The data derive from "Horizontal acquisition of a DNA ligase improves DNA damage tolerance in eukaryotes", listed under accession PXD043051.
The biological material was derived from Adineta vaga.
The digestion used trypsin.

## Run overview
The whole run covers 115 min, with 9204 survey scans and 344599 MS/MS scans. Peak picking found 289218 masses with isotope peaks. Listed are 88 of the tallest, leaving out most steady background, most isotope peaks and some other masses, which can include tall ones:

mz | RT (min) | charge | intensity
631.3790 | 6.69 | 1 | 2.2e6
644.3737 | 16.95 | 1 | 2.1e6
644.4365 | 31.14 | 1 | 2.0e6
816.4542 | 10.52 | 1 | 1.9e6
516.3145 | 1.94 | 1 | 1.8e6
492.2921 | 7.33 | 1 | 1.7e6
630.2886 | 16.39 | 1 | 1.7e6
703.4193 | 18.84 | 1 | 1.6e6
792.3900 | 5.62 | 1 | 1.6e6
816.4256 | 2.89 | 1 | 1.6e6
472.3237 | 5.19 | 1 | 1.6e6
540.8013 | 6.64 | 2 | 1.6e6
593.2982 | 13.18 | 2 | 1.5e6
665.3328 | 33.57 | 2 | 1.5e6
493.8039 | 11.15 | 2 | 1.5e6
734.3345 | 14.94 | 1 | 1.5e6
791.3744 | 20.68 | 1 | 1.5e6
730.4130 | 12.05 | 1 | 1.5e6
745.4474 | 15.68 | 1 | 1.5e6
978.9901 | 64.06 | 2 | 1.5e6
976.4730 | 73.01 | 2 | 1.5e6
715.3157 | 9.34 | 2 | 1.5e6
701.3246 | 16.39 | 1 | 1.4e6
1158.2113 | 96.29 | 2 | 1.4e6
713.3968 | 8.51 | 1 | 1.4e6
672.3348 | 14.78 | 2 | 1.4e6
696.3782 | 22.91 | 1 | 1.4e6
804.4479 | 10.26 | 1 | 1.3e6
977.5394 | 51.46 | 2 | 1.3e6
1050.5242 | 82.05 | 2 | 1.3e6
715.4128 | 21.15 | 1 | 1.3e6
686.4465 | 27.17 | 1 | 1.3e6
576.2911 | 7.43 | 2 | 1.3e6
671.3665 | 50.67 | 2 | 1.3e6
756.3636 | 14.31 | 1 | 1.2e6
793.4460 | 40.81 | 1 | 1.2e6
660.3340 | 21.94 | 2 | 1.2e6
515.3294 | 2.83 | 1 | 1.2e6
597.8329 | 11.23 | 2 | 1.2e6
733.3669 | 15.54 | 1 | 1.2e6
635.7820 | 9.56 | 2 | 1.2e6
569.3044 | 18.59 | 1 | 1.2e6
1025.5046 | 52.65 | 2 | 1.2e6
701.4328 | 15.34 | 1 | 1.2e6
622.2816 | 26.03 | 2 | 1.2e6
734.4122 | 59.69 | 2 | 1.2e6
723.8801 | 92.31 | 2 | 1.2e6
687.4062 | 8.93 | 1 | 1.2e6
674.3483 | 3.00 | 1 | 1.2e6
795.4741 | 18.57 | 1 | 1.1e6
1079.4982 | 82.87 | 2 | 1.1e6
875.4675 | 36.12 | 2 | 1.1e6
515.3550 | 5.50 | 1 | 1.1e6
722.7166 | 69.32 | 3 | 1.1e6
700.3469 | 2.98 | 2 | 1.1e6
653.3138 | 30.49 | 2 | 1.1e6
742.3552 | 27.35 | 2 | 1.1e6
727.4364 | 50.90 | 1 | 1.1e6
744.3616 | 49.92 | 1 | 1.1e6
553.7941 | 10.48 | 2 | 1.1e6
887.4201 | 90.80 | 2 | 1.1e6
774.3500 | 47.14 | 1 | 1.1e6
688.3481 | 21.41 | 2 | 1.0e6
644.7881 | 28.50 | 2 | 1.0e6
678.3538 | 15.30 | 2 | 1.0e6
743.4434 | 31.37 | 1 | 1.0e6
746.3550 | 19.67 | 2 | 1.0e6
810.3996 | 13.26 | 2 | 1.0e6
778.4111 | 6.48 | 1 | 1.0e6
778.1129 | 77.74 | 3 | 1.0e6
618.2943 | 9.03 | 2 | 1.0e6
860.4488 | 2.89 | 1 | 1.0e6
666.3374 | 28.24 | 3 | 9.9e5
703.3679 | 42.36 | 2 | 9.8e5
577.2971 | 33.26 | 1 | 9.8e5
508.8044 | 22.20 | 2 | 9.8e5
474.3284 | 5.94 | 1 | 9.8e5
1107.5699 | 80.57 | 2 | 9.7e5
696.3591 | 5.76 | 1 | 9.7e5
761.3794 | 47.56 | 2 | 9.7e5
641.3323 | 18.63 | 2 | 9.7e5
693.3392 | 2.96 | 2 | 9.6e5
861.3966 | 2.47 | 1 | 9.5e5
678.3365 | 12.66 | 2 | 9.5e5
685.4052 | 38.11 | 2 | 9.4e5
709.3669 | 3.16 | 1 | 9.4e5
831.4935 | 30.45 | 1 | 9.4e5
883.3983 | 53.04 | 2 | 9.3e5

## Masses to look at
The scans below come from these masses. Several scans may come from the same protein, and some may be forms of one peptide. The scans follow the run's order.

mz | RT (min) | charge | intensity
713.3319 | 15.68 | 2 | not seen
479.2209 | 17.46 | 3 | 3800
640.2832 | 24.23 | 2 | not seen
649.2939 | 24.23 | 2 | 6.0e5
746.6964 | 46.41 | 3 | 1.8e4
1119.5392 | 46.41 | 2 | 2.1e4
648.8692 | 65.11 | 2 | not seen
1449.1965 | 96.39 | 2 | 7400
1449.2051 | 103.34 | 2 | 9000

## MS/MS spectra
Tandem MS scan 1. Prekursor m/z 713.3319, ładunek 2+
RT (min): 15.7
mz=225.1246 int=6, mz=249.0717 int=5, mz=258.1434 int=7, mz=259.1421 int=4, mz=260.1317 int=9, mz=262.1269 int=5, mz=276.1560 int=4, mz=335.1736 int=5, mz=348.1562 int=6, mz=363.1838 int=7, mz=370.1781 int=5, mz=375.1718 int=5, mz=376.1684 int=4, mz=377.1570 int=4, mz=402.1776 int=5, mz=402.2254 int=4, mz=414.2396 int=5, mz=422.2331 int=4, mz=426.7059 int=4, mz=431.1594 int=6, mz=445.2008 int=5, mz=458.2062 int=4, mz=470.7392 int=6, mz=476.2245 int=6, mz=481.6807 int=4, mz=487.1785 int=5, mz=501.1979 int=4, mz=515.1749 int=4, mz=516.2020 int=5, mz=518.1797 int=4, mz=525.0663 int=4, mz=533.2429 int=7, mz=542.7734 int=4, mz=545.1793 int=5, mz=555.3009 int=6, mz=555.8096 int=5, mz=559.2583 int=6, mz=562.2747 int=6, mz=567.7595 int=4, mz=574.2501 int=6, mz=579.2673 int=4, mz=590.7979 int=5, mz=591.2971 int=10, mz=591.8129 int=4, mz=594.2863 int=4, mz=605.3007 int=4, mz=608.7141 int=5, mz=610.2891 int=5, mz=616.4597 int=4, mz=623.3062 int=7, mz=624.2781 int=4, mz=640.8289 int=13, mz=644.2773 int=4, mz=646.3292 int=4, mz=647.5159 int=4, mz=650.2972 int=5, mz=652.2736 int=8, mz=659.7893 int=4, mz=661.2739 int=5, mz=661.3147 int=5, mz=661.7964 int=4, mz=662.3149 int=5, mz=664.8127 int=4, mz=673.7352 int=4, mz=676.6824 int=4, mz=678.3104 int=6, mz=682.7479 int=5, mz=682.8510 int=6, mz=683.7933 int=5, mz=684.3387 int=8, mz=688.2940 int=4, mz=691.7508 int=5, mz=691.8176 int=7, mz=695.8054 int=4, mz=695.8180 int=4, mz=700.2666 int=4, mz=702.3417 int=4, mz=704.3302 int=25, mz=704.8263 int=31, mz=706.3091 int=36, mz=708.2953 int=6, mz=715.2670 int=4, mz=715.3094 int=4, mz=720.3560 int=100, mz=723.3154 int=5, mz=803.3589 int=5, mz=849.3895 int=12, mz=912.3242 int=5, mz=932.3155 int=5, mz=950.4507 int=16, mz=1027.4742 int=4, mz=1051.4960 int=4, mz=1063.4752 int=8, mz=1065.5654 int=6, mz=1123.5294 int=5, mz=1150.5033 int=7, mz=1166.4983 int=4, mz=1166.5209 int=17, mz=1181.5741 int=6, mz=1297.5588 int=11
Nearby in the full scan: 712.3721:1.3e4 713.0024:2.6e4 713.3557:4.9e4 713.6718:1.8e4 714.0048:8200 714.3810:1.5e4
Labelled peaks: 276.16 -> y2 +EK; 363.18 -> y3 +S; 623.31 -> y5 +PY; 720.36 -> y6 +P; 849.39 -> y7 +E; 950.45 -> y8 +T; 1051.50 -> y9 +T; 1166.52 -> y10 +D; 1297.56 -> y11 +M; 375.17 -> b3 +KMD; 476.22 -> b4 +T; 706.31 -> b6 +TE; 803.36 -> b7 +P; 402.18 -> b7 2+; 1063.48 -> b9 +PY; 1150.50 -> b10 +S; 258.14 -> y2-H2O; 605.30 -> y5-H2O; 702.34 -> y6-H2O; 458.21 -> b4-H2O; 559.26 -> b5-H2O; 688.29 -> b6-H2O; 678.31 -> a6; 704.33 -> prec-H2O 2+; 704.83 -> prec-NH3 2+; 348.16 -> PYS internal; 574.25 -> PPYSE internal
Candidate sequences:
#1 KMDTTEPPYSEK 0.99
From: Elongation factor 1-alpha (EDS130_LOCUS36439, A0A815LK59, Adineta ricciae)

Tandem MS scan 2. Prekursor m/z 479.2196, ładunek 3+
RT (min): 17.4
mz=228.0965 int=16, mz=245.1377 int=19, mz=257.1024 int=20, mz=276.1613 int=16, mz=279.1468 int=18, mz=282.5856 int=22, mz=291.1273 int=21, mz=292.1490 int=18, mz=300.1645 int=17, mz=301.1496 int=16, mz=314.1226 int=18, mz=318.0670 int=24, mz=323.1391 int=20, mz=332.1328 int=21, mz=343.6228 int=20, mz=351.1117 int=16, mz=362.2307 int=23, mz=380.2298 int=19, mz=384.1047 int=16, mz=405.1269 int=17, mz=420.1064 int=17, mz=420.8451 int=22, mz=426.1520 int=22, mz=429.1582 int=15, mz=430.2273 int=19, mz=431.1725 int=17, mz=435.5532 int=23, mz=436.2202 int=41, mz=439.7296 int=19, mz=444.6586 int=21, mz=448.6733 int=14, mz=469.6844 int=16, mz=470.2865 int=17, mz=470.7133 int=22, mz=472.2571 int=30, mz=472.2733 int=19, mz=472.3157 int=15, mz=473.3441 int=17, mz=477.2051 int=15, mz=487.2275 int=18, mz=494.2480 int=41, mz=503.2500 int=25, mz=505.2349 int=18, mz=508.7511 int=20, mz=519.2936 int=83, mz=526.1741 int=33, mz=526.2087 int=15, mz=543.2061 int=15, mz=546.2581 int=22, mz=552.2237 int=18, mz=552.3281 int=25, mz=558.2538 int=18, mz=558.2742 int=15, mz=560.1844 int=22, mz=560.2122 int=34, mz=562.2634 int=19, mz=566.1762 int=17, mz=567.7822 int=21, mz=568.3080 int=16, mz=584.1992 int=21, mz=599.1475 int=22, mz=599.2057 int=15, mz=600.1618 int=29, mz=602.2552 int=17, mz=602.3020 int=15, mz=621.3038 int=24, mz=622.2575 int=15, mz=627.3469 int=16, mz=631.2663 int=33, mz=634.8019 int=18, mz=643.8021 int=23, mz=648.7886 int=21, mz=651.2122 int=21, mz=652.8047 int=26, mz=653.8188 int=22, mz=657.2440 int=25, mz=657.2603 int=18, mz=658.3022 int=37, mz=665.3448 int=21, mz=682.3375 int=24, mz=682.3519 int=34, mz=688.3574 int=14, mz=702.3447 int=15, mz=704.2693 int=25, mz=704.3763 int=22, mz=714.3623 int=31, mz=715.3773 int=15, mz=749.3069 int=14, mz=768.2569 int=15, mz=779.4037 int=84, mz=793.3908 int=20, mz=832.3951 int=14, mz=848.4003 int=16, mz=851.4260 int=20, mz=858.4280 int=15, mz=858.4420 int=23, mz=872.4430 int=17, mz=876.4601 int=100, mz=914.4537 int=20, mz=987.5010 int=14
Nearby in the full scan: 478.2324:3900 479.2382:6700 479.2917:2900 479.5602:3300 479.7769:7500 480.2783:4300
Labelled peaks: 519.29 -> y4; 682.35 -> y5 +Y; 779.40 -> y6 +P; 876.46 -> y7 +P; 987.50 -> y8 +E(-h2o); 494.25 -> y8 2+; 652.80 -> y11 2+ +DTT; 560.21 -> b5; 657.26 -> b6 +P; 631.27 -> b11 2+; 858.44 -> y7-H2O; 430.23 -> y7-NH3 2+; 643.80 -> y11-H2O 2+; 622.26 -> b11-H2O 2+; 702.34 -> PPYSEK internal
Candidate sequences:
#1 MDTTE(-h2o)PPYSEKR 0.45
#2 MDT(-h2o)TEPPYSEKR 0.20
#3 MDTT(-h2o)EPPYSEKR 0.20
#4 MD(-h2o)TTEPPYSEKR 0.10
Localization is not certain.
From: Elongation factor 1-alpha (EDS130_LOCUS36439, A0A815LK59, Adineta ricciae)

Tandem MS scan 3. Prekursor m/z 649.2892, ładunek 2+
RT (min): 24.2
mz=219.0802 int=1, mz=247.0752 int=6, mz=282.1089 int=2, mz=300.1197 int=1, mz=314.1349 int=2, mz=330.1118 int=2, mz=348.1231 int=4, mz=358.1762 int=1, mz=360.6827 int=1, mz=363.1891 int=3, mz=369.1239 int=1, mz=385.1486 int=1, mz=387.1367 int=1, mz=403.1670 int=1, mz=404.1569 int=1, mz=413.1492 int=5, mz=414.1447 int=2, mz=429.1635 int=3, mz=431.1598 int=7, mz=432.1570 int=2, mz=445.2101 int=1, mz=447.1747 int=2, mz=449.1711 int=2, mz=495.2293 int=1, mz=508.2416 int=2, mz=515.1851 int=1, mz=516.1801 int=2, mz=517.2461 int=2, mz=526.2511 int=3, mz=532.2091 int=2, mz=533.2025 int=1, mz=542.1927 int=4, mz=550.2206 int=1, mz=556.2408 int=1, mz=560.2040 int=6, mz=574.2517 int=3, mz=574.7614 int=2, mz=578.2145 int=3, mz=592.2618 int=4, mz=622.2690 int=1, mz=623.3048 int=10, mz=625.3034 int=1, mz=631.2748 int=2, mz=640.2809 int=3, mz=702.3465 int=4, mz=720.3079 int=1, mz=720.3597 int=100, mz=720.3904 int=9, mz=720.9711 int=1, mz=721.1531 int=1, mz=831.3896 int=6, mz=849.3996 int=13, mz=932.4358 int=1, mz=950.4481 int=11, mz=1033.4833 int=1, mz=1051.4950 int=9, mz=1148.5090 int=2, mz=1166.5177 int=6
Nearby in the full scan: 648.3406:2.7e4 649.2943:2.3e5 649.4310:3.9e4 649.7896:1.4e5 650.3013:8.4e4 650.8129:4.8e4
Against scan 1, this peptide measures about 128.09 Da lighter. Shared peaks include scan 1's y3, y5, y6, y7, y8, y9 and y10. Shifted by that mass: that scan's b6 to 578.21 (b5 here).
Labelled peaks: 363.19 -> y3 +SEK; 526.25 -> y4 +Y; 623.30 -> y5 +P; 720.36 -> y6 +P; 360.68 -> y6 2+; 849.40 -> y7 +E; 950.45 -> y8 +T; 1051.50 -> y9 +T; 1166.52 -> y10 +D; 247.08 -> b2 +MD; 348.12 -> b3 +T; 449.17 -> b4 +T; 578.21 -> b5 +E; 508.24 -> y4-H2O; 702.35 -> y6-H2O; 831.39 -> y7-H2O; 932.44 -> y8-H2O; 1033.48 -> y9-H2O; 517.25 -> y9-H2O 2+; 1148.51 -> y10-H2O; 574.76 -> y10-H2O 2+; 330.11 -> b3-H2O; 431.16 -> b4-H2O; 560.20 -> b5-H2O; 219.08 -> a2; 550.22 -> a5; 640.28 -> prec-H2O 2+; 358.18 -> PPY internal; 445.21 -> PPYS internal; 447.17 -> DTTE internal; 574.25 -> PPYSE internal
Candidate sequences:
#1 MDTTEPPYSEK 0.99
From: Elongation factor 1-alpha (EDS130_LOCUS36439, A0A815LK59, Adineta ricciae)

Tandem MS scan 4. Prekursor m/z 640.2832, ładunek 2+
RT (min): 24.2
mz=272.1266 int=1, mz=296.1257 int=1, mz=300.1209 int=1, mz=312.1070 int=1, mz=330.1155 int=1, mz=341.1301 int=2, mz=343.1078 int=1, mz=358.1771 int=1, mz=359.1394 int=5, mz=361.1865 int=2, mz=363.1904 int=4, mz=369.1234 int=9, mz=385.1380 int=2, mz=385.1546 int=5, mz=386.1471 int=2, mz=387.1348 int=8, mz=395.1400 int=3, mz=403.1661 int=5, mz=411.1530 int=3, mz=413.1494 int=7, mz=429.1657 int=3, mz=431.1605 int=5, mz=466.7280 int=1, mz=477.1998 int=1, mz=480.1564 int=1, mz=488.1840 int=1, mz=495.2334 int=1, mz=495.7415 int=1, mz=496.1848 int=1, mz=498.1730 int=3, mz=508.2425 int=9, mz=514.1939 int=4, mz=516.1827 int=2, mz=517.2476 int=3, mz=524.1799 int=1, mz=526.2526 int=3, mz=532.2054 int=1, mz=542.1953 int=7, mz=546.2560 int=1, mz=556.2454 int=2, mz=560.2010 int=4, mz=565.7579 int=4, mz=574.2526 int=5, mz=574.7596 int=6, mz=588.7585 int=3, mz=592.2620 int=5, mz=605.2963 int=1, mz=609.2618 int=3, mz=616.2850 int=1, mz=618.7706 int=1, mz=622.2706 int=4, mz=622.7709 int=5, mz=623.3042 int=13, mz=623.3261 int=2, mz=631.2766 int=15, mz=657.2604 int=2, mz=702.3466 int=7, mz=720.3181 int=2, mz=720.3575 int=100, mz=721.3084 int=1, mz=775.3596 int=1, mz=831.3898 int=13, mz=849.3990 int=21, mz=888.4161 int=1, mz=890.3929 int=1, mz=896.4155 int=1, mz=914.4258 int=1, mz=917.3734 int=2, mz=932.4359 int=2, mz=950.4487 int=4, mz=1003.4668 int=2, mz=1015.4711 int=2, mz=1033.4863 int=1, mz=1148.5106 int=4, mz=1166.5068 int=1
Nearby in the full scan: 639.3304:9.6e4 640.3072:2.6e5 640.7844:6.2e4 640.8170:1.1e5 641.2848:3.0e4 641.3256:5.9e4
Compared with scan 3, the neutral mass is about 18.01 Da lighter. Recurring here: scan 3's y3, y4, y5, y6, y7 and y8. Shifted by that mass: that scan's b3 to 330.12, b4 to 431.16, b5 to 560.20, y9 to 1033.49, y10 to 1148.51.
Labelled peaks: 363.19 -> y3 +SEK; 526.25 -> y4 +Y; 623.30 -> y5 +P; 720.36 -> y6 +P; 849.40 -> y7 +E; 950.45 -> y8 +T; 1033.49 -> y9 +T(-h2o); 517.25 -> y9 2+; 1148.51 -> y10 +D; 574.76 -> y10 2+; 330.12 -> b3 +MDT(-h2o); 431.16 -> b4 +T; 560.20 -> b5 +E; 657.26 -> b6 +P; 917.37 -> b8 +PY; 508.24 -> y4-H2O; 605.30 -> y5-H2O; 702.35 -> y6-H2O; 831.39 -> y7-H2O; 932.44 -> y8-H2O; 1015.47 -> y9-H2O; 565.76 -> y10-H2O 2+; 413.15 -> b4-H2O; 542.20 -> b5-H2O; 403.17 -> a4; 532.21 -> a5; 631.28 -> prec-H2O 2+; 300.12 -> DT(-h2o)T internal; 358.18 -> PPY internal; 429.17 -> DT(-h2o)TE internal; 477.20 -> PYSE internal; 574.25 -> PPYSE internal
Candidate sequences:
#1 MDT(-h2o)TEPPYSEK 0.60
#2 MDTT(-h2o)EPPYSEK 0.25
Localization is not certain.
From: Elongation factor 1-alpha (EDS130_LOCUS36439, A0A815LK59, Adineta ricciae)

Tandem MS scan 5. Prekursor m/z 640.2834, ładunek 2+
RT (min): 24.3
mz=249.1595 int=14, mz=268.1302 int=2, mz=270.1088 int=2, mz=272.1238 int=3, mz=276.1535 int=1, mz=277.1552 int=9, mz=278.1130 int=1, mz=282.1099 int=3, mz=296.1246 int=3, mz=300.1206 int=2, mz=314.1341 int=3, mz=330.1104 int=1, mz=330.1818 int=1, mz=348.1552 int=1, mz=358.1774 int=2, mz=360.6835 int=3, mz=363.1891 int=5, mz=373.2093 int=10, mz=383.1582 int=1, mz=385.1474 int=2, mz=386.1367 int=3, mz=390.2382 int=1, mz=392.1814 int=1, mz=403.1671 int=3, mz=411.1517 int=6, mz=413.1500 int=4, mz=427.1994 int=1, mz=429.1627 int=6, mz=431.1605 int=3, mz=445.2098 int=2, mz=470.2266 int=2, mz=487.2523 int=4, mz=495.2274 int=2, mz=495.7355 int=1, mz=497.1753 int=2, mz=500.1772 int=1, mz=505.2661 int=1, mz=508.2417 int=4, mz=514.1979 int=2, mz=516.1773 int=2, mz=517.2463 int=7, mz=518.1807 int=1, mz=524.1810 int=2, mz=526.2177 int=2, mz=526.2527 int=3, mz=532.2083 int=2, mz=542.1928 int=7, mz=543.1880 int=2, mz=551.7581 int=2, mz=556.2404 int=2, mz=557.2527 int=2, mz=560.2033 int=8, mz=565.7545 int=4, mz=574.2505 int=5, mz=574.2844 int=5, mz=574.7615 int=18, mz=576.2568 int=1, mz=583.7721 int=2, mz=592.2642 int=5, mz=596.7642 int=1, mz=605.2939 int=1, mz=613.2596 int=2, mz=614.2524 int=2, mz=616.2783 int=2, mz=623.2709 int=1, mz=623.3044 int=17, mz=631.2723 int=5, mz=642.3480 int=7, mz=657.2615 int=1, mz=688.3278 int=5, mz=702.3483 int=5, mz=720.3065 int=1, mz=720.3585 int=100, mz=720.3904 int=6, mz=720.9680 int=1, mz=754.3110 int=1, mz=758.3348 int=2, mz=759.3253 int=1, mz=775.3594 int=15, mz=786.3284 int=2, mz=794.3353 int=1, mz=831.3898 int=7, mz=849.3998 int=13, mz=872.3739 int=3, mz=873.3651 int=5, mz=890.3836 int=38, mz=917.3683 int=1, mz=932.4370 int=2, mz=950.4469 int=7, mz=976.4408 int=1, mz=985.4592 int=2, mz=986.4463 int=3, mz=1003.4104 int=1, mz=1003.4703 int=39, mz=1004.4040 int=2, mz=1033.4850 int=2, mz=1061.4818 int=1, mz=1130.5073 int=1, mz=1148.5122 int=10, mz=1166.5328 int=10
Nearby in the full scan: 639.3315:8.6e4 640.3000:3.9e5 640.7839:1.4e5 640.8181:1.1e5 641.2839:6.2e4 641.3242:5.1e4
Labelled peaks: none
Candidate sequences: no peptide assigned

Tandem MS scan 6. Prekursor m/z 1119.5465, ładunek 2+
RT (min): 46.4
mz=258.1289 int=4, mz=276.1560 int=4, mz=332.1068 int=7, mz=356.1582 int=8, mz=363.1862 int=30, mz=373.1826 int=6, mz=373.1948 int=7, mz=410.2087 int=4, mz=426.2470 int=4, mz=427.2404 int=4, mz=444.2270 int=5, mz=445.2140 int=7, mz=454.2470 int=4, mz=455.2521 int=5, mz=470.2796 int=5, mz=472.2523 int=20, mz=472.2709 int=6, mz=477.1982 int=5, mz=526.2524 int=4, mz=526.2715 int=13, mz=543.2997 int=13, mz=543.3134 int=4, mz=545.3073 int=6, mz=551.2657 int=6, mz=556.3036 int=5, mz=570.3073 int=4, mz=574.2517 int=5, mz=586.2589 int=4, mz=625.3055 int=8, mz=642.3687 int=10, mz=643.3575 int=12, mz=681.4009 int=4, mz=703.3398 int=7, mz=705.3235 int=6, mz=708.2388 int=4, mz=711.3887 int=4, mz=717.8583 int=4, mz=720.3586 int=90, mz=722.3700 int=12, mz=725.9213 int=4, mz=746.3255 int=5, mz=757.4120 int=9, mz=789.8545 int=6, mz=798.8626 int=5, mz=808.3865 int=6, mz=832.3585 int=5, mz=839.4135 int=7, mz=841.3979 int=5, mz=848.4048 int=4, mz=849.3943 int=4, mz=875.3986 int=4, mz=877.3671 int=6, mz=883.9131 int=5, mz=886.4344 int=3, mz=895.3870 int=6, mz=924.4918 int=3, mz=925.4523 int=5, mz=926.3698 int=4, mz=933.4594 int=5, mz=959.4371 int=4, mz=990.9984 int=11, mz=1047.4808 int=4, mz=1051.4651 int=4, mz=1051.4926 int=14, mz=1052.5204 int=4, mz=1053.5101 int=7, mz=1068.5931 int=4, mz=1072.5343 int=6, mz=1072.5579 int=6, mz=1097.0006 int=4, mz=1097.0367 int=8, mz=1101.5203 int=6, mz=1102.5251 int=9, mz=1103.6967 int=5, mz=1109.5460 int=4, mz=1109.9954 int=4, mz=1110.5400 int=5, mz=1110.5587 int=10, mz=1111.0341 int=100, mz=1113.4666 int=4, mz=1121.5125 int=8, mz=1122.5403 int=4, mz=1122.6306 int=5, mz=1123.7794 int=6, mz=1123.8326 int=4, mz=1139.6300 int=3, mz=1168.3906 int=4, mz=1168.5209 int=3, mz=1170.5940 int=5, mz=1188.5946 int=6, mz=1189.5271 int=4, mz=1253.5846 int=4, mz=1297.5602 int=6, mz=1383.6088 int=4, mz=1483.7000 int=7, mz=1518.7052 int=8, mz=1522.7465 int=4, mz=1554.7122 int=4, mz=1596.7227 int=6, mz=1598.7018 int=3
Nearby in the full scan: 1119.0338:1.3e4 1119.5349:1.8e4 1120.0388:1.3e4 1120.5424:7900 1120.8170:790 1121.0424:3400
Against scan 1, the neutral mass is about 812.43 Da heavier. Shared peaks include that scan's y2, y3, y6, y7, y9 and y11. Shifted by that mass, divided by the ion's charge: scan 1's b6 to 1518.71 (b13 here), b7 2+ to 808.39 (b14 2+ here).
Labelled peaks: 276.16 -> y2 +EK; 363.19 -> y3 +S; 526.25 -> y4 +Y; 720.36 -> y6 +PP; 849.39 -> y7 +E; 1051.49 -> y9 +TT; 1297.56 -> y11 +MD; 1596.72 -> y13 +NK(cam); 798.86 -> y13 2+; 848.40 -> y14 2+ +V; 883.91 -> y15 2+ +A; 933.46 -> y16 2+ +V; 373.19 -> b3 +QMI; 472.25 -> b4 +V; 543.30 -> b5 +A; 642.37 -> b6 +V; 1072.56 -> b9 +NK(cam)M; 1518.71 -> b13; 808.39 -> b14 2+ +P; 703.34 -> y6-NH3; 832.36 -> y7-NH3; 789.85 -> y13-H2O 2+; 875.40 -> y15-NH3 2+; 356.16 -> b3-NH3; 454.25 -> b4-H2O; 526.27 -> b5-NH3; 924.49 -> b8-NH3; 1110.54 -> prec-H2O 2+; 1111.03 -> prec-NH3 2+; 477.20 -> PYSE internal; 574.25 -> PPYSE internal
Candidate sequences:
#1 QMIVAVNK(cam)MDTTEPPYSEK 0.75
From: Elongation factor 1-alpha (EDS130_LOCUS36439, A0A815LK59, Adineta ricciae), if the peptide is right

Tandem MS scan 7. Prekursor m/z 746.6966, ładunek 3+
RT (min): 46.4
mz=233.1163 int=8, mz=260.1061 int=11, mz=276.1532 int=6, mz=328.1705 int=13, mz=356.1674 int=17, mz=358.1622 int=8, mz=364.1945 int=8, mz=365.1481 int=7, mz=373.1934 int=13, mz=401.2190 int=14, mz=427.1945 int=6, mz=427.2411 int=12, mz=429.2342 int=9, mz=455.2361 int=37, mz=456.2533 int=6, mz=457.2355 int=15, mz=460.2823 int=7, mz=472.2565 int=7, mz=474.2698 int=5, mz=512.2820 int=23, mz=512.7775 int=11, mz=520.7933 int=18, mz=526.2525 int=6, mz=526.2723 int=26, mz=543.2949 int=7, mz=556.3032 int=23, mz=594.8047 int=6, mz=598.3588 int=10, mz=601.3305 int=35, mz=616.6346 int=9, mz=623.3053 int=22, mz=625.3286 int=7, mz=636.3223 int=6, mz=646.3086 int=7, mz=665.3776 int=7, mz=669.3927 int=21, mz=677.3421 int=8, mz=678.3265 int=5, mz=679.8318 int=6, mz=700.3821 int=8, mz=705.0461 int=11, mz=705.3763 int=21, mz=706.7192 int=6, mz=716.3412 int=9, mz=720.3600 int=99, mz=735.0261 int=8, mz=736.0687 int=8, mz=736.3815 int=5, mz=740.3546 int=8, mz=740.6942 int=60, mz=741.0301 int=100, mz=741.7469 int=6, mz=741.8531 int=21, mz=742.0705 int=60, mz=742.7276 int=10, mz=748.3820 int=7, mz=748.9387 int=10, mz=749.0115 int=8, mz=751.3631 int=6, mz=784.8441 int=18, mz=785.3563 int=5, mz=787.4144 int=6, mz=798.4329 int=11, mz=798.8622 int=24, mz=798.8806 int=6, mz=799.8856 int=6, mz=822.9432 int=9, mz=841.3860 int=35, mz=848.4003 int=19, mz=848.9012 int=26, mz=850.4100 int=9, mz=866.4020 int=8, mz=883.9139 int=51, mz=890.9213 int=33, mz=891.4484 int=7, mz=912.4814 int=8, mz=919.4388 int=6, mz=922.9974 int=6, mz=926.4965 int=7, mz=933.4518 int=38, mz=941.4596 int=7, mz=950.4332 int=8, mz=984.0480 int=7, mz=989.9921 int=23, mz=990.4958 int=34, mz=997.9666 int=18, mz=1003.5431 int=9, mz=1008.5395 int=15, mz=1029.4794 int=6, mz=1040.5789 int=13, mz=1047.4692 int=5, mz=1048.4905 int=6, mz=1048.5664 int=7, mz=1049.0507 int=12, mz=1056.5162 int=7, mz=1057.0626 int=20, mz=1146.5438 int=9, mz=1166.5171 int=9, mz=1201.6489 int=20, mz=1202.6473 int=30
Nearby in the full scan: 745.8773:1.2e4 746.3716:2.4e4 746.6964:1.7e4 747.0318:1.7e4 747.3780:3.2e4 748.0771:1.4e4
Relative to scan 1, the neutral mass is about 812.42 Da heavier. The peaks in common include that scan's y2, y5, y6, y8 and y10.
Labelled peaks: 276.15 -> y2 +EK; 526.25 -> y4 +YS; 623.31 -> y5 +P; 720.36 -> y6 +P; 950.43 -> y8 +TE; 1166.52 -> y10 +DT; 741.85 -> y12 2+ +K(cam)M; 798.86 -> y13 2+ +N; 848.40 -> y14 2+ +V; 883.91 -> y15 2+ +A; 933.45 -> y16 2+ +V; 989.99 -> y17 2+ +I; 260.11 -> b2 +QM; 373.19 -> b3 +I; 472.26 -> b4 +V; 543.29 -> b5 +A; 356.17 -> b3-NH3; 455.24 -> b4-NH3; 526.27 -> b5-NH3; 625.33 -> b6-NH3; 636.32 -> b11-NH3 2+; 751.36 -> b13-NH3 2+; 799.89 -> b14-NH3 2+; 740.69 -> prec-H2O 3+; 741.03 -> prec-NH3 3+; 848.90 -> y14 2+ isotope; 990.50 -> y17 2+ isotope
Candidate sequences:
#1 QMIVAVNK(cam)MDTTEPPYSEK 0.60
#2 QMIVAVNKM(cam)DTTEPPYSEK 0.15
Localization is not certain.
From: Elongation factor 1-alpha (EDS130_LOCUS36439, A0A815LK59, Adineta ricciae), if the peptide is right

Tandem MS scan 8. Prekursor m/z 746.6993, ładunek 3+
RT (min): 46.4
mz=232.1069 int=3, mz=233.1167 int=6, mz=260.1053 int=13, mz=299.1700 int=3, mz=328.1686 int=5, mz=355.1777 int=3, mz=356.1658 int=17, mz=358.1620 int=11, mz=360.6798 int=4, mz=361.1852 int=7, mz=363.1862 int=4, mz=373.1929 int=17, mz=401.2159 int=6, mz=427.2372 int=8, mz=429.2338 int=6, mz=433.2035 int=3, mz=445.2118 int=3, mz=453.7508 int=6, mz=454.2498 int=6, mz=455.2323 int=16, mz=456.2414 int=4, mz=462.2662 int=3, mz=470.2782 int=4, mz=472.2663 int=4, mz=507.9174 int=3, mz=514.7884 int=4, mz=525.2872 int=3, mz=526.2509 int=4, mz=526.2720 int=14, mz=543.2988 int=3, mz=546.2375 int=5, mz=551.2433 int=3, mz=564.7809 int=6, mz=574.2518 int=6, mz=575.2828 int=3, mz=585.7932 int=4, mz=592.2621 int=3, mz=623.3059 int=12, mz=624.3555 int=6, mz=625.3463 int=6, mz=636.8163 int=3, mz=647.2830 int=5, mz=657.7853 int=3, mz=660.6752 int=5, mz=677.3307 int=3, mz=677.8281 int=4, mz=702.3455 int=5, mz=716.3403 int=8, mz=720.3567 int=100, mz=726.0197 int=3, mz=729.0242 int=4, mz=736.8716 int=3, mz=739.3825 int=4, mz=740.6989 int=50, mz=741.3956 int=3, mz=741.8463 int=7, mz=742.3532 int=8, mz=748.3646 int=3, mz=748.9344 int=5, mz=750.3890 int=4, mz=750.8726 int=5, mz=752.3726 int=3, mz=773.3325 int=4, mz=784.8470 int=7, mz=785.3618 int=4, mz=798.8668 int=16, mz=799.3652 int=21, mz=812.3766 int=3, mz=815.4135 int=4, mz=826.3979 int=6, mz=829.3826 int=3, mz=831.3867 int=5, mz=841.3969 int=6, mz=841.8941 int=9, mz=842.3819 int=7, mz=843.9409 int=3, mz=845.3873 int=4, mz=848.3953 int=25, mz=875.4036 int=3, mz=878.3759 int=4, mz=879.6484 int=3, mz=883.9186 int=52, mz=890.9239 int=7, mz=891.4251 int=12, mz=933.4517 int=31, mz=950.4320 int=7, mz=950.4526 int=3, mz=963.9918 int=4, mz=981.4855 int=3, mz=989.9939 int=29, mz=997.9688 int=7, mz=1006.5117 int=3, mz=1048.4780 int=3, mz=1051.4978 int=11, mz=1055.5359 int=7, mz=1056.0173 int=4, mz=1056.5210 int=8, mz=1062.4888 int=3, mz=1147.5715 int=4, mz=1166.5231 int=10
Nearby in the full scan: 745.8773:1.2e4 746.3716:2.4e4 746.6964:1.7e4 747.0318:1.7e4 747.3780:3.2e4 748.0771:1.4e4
Against scan 1, this peptide measures about 812.43 Da heavier. Recurring here: that scan's y3, y5, y6, y8, y9 and y10.
Labelled peaks: 363.19 -> y3 +SEK; 526.25 -> y4 +Y; 623.31 -> y5 +P; 720.36 -> y6 +P; 360.68 -> y6 2+; 950.45 -> y8 +TE; 1051.50 -> y9 +T; 1166.52 -> y10 +D; 741.85 -> y12 2+ +K(cam)M; 798.87 -> y13 2+ +N; 848.40 -> y14 2+ +V; 883.92 -> y15 2+ +A; 933.45 -> y16 2+ +V; 989.99 -> y17 2+ +I; 260.11 -> b2 +QM; 373.19 -> b3 +I; 472.27 -> b4 +V; 543.30 -> b5 +A; 702.35 -> y6-H2O; 831.39 -> y7-H2O; 875.40 -> y15-NH3 2+; 981.49 -> y17-NH3 2+; 355.18 -> b3-H2O; 356.17 -> b3-NH3; 454.25 -> b4-H2O; 455.23 -> b4-NH3; 525.29 -> b5-H2O; 526.27 -> b5-NH3; 624.36 -> b6-H2O; 625.35 -> b6-NH3; 739.38 -> b7-NH3; 462.27 -> b8-H2O 2+; 1055.54 -> b9-NH3; 585.79 -> b10-NH3 2+; 750.87 -> b13-H2O 2+; 232.11 -> a2; 740.70 -> prec-H2O 3+; 445.21 -> PPYS internal; 546.24 -> NK(cam)MD internal; 574.25 -> PPYSE internal; 742.35 -> y12 2+ isotope; 799.37 -> y13 2+ isotope
Candidate sequences:
#1 QMIVAVNK(cam)MDTTEPPYSEK 0.65
#2 QMIVAVNKM(cam)DTTEPPYSEK 0.10
Localization is not certain.
From: Elongation factor 1-alpha (EDS130_LOCUS36439, A0A815LK59, Adineta ricciae), if the peptide is right

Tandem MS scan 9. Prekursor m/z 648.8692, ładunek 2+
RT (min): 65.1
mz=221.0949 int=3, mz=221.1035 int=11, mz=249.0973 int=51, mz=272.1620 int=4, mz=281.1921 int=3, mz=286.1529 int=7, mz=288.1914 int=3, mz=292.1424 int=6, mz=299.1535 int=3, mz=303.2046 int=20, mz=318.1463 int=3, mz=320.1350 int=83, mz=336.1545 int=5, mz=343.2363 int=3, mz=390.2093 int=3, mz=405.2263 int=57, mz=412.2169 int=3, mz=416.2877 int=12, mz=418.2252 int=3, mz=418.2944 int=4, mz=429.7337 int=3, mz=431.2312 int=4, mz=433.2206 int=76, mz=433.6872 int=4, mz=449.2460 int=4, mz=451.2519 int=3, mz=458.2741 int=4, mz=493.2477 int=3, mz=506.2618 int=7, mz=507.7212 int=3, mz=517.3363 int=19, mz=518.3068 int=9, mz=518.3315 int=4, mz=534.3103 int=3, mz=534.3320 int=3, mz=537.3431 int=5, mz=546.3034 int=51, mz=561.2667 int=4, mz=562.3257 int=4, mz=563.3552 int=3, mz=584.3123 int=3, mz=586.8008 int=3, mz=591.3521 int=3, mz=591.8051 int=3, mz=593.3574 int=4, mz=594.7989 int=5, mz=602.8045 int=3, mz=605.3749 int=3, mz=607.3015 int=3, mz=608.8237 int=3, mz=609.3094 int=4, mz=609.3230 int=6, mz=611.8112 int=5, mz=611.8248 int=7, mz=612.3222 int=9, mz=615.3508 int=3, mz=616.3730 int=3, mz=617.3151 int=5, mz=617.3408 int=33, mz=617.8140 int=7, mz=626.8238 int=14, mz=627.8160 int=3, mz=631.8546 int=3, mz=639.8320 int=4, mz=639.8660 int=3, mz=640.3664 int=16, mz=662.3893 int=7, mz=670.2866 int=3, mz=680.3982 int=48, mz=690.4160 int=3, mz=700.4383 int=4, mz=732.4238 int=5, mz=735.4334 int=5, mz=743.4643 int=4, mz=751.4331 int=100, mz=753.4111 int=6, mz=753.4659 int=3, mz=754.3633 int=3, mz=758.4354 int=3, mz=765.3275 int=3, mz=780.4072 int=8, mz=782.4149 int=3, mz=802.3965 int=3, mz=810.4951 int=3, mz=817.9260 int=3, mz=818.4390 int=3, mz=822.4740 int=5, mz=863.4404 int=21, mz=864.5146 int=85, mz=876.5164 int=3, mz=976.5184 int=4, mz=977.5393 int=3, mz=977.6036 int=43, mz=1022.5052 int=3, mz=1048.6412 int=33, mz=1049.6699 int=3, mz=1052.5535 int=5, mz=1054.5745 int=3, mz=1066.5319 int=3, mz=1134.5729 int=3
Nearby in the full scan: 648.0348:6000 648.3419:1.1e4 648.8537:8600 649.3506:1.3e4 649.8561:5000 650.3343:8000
Labelled peaks: 303.20 -> y3 +GVK; 416.29 -> y4 +L; 517.34 -> y5 +T; 680.40 -> y6 +Y; 751.43 -> y7 +A; 864.51 -> y8 +L; 977.60 -> y9 +L; 1048.64 -> y10 +A; 593.36 -> y11 2+ +H; 249.10 -> b2 +(pyro)-EH; 320.14 -> b3 +A; 433.22 -> b4 +L; 546.30 -> b5 +L; 617.34 -> b6 +A; 780.41 -> b7 +Y; 662.39 -> y6-H2O; 863.44 -> b8-H2O; 976.52 -> b9-H2O; 221.10 -> a2; 292.14 -> a3; 405.23 -> a4; 518.31 -> a5; 639.87 -> prec-H2O 2+; 272.16 -> TLG internal; 318.15 -> AYT-H2O internal; 336.15 -> AYT internal
Candidate sequences:
#1 (pyro)-EHALLAYTLGVK 0.90
From: Elongation factor 1-alpha (EDS130_LOCUS36439, A0A815LK59, Adineta ricciae)

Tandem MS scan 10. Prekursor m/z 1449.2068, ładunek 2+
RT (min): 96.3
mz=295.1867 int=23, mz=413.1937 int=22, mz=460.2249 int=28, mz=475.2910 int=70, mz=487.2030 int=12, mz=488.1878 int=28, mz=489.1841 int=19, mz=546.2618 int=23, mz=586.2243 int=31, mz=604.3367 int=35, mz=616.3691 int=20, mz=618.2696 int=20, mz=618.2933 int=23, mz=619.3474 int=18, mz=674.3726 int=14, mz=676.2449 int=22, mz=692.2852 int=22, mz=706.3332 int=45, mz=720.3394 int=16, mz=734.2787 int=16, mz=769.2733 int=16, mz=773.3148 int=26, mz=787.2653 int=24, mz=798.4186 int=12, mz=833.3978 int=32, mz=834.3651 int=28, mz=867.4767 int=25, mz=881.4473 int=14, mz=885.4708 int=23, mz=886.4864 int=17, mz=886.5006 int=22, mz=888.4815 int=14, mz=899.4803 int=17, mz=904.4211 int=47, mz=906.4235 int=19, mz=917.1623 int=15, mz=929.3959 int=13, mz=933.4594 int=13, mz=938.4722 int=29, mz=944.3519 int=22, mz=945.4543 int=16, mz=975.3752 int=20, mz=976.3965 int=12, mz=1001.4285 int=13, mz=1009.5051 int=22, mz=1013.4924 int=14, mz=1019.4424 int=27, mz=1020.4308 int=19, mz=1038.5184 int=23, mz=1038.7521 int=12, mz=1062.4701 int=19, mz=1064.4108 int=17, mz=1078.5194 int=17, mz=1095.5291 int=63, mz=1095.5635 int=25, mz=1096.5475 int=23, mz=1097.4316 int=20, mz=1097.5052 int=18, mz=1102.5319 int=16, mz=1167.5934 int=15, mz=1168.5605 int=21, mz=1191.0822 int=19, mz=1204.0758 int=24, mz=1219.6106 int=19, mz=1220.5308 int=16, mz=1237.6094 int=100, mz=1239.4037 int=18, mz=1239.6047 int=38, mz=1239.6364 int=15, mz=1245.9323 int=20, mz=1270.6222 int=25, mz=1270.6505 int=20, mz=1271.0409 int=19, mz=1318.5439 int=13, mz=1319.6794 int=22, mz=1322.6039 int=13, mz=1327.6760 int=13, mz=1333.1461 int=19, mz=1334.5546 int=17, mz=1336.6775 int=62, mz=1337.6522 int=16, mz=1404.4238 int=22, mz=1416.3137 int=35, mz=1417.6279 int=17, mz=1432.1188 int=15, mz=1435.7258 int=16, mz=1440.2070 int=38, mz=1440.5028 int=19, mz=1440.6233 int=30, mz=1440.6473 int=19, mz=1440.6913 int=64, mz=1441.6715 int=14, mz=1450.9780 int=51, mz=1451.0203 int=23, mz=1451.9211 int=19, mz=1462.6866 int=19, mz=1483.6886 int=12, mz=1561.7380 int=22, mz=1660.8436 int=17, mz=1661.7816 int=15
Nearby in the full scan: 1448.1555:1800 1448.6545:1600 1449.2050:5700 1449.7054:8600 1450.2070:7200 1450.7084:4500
Labelled peaks: 475.29 -> y5; 604.34 -> y6 +E; 1038.52 -> y10; 1095.53 -> y11 +G; 1237.61 -> y13 +AA; 1336.68 -> y14 +V; 1435.73 -> y15 +V; 1191.08 -> y24 2+; 1219.61 -> y25 2+ +G; 460.22 -> b4; 618.29 -> b6 +GT; 833.40 -> b8 +SQ; 904.42 -> b9 +A; 1019.44 -> b10 +D; 1462.69 -> b14; 1561.74 -> b15 +V; 1078.52 -> y11-NH3; 1001.43 -> b10-H2O; 1440.21 -> prec-H2O 2+; 1440.69 -> prec-NH3 2+
Candidate sequences:
#1 NMITGTSQADC(cam)AVLVVAAGTGEFEAGISK 0.90
From: Elongation factor 1-alpha (EDS130_LOCUS36439, A0A815LK59, Adineta ricciae)

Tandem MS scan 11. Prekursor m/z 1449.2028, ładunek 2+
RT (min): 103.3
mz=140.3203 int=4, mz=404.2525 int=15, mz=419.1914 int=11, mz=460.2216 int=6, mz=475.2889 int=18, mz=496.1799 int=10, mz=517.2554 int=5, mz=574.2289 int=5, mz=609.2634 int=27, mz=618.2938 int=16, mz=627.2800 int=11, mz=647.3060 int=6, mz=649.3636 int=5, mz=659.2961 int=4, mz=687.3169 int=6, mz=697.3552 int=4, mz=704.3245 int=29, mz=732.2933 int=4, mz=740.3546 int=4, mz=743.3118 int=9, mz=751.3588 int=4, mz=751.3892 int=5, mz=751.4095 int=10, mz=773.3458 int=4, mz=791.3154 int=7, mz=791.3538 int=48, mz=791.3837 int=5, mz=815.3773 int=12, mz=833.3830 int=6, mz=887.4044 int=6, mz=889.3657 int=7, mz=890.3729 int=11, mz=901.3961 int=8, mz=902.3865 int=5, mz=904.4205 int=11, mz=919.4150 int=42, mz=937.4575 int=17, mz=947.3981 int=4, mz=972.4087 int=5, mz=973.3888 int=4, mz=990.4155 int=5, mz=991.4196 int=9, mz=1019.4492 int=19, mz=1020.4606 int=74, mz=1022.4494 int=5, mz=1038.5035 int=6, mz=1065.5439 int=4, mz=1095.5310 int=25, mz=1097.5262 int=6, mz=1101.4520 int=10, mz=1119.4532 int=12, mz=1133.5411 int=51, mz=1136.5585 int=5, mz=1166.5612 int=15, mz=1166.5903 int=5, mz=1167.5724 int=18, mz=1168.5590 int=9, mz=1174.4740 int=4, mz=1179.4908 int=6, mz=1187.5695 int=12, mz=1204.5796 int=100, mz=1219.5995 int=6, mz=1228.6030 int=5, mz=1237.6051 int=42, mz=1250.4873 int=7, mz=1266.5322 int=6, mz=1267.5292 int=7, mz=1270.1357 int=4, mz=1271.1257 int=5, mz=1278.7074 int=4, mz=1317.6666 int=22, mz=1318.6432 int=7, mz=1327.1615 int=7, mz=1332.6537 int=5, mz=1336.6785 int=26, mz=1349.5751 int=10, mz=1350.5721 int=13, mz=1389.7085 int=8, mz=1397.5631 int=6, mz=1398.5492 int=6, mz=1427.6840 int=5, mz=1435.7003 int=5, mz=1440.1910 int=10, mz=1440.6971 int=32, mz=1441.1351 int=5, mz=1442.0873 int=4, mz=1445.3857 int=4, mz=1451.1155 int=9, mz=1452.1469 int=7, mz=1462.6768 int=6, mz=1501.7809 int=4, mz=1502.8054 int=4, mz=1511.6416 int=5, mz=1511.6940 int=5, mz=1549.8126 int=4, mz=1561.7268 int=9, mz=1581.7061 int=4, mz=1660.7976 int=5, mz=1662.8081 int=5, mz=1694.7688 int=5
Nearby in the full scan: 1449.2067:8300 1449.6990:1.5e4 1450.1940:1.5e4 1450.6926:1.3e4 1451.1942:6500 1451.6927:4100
Same precursor as scan 10, but 7 min later. The peaks in common include that scan's b14, b15, y5, y10, y11, y13, y14 and y25 2+.
Labelled peaks: 404.25 -> y4; 475.29 -> y5 +A; 751.39 -> y7 +FE; 937.46 -> y9 +GE; 1038.50 -> y10 +T; 1095.53 -> y11 +G; 1166.56 -> y12 +A; 1237.61 -> y13 +A; 1336.68 -> y14 +V; 1219.60 -> y25 2+; 1270.14 -> y26 2+ +T; 460.22 -> b4; 618.29 -> b6 +GT; 833.38 -> b8 +SQ; 904.42 -> b9 +A; 1019.45 -> b10 +D; 1179.49 -> b11 +C(cam); 1349.58 -> b13 +AV; 1462.68 -> b14 +L; 1561.73 -> b15 +V; 1660.80 -> b16 +V; 1318.64 -> y14-H2O; 1317.67 -> y27-H2O 2+; 687.32 -> b7-H2O; 815.38 -> b8-H2O; 887.40 -> b9-NH3; 1440.19 -> prec-H2O 2+; 1440.70 -> prec-NH3 2+; 1167.57 -> y12 isotope; 1350.57 -> b13 isotope
Candidate sequences:
#1 NMITGTSQADC(cam)AVLVVAAGTGEFEAGISK 0.99
From: Elongation factor 1-alpha (EDS130_LOCUS36439, A0A815LK59, Adineta ricciae)

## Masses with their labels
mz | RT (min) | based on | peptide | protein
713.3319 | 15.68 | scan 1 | KMDTTEPPYSEK | Elongation factor 1-alpha (A0A815LK59)
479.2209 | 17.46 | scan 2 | MDTTE(-h2o)PPYSEKR (site uncertain) | Elongation factor 1-alpha (A0A815LK59)
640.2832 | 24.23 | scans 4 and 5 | MDT(-h2o)TEPPYSEK (site uncertain) | Elongation factor 1-alpha (A0A815LK59)
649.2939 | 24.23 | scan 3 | MDTTEPPYSEK | Elongation factor 1-alpha (A0A815LK59)
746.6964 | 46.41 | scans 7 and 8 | QMIVAVNK(cam)MDTTEPPYSEK (uncertain) | Elongation factor 1-alpha (A0A815LK59), if the peptide is right
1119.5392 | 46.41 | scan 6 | QMIVAVNK(cam)MDTTEPPYSEK (uncertain) | Elongation factor 1-alpha (A0A815LK59), if the peptide is right
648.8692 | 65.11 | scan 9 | (pyro)-EHALLAYTLGVK | Elongation factor 1-alpha (A0A815LK59)
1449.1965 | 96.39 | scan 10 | NMITGTSQADC(cam)AVLVVAAGTGEFEAGISK | Elongation factor 1-alpha (A0A815LK59)
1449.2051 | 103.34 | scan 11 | NMITGTSQADC(cam)AVLVVAAGTGEFEAGISK | Elongation factor 1-alpha (A0A815LK59)

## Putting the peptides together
- Scans 1, 2, 3, 4, 9, 10 and 11: 5 peptides of Elongation factor 1-alpha (EDS130_LOCUS36439, A0A815LK59, Adineta ricciae). These scans cover residues 101-129, 135-146 and 154-166 of its 464 residues. Scans 6, 7 and 8 may belong here too.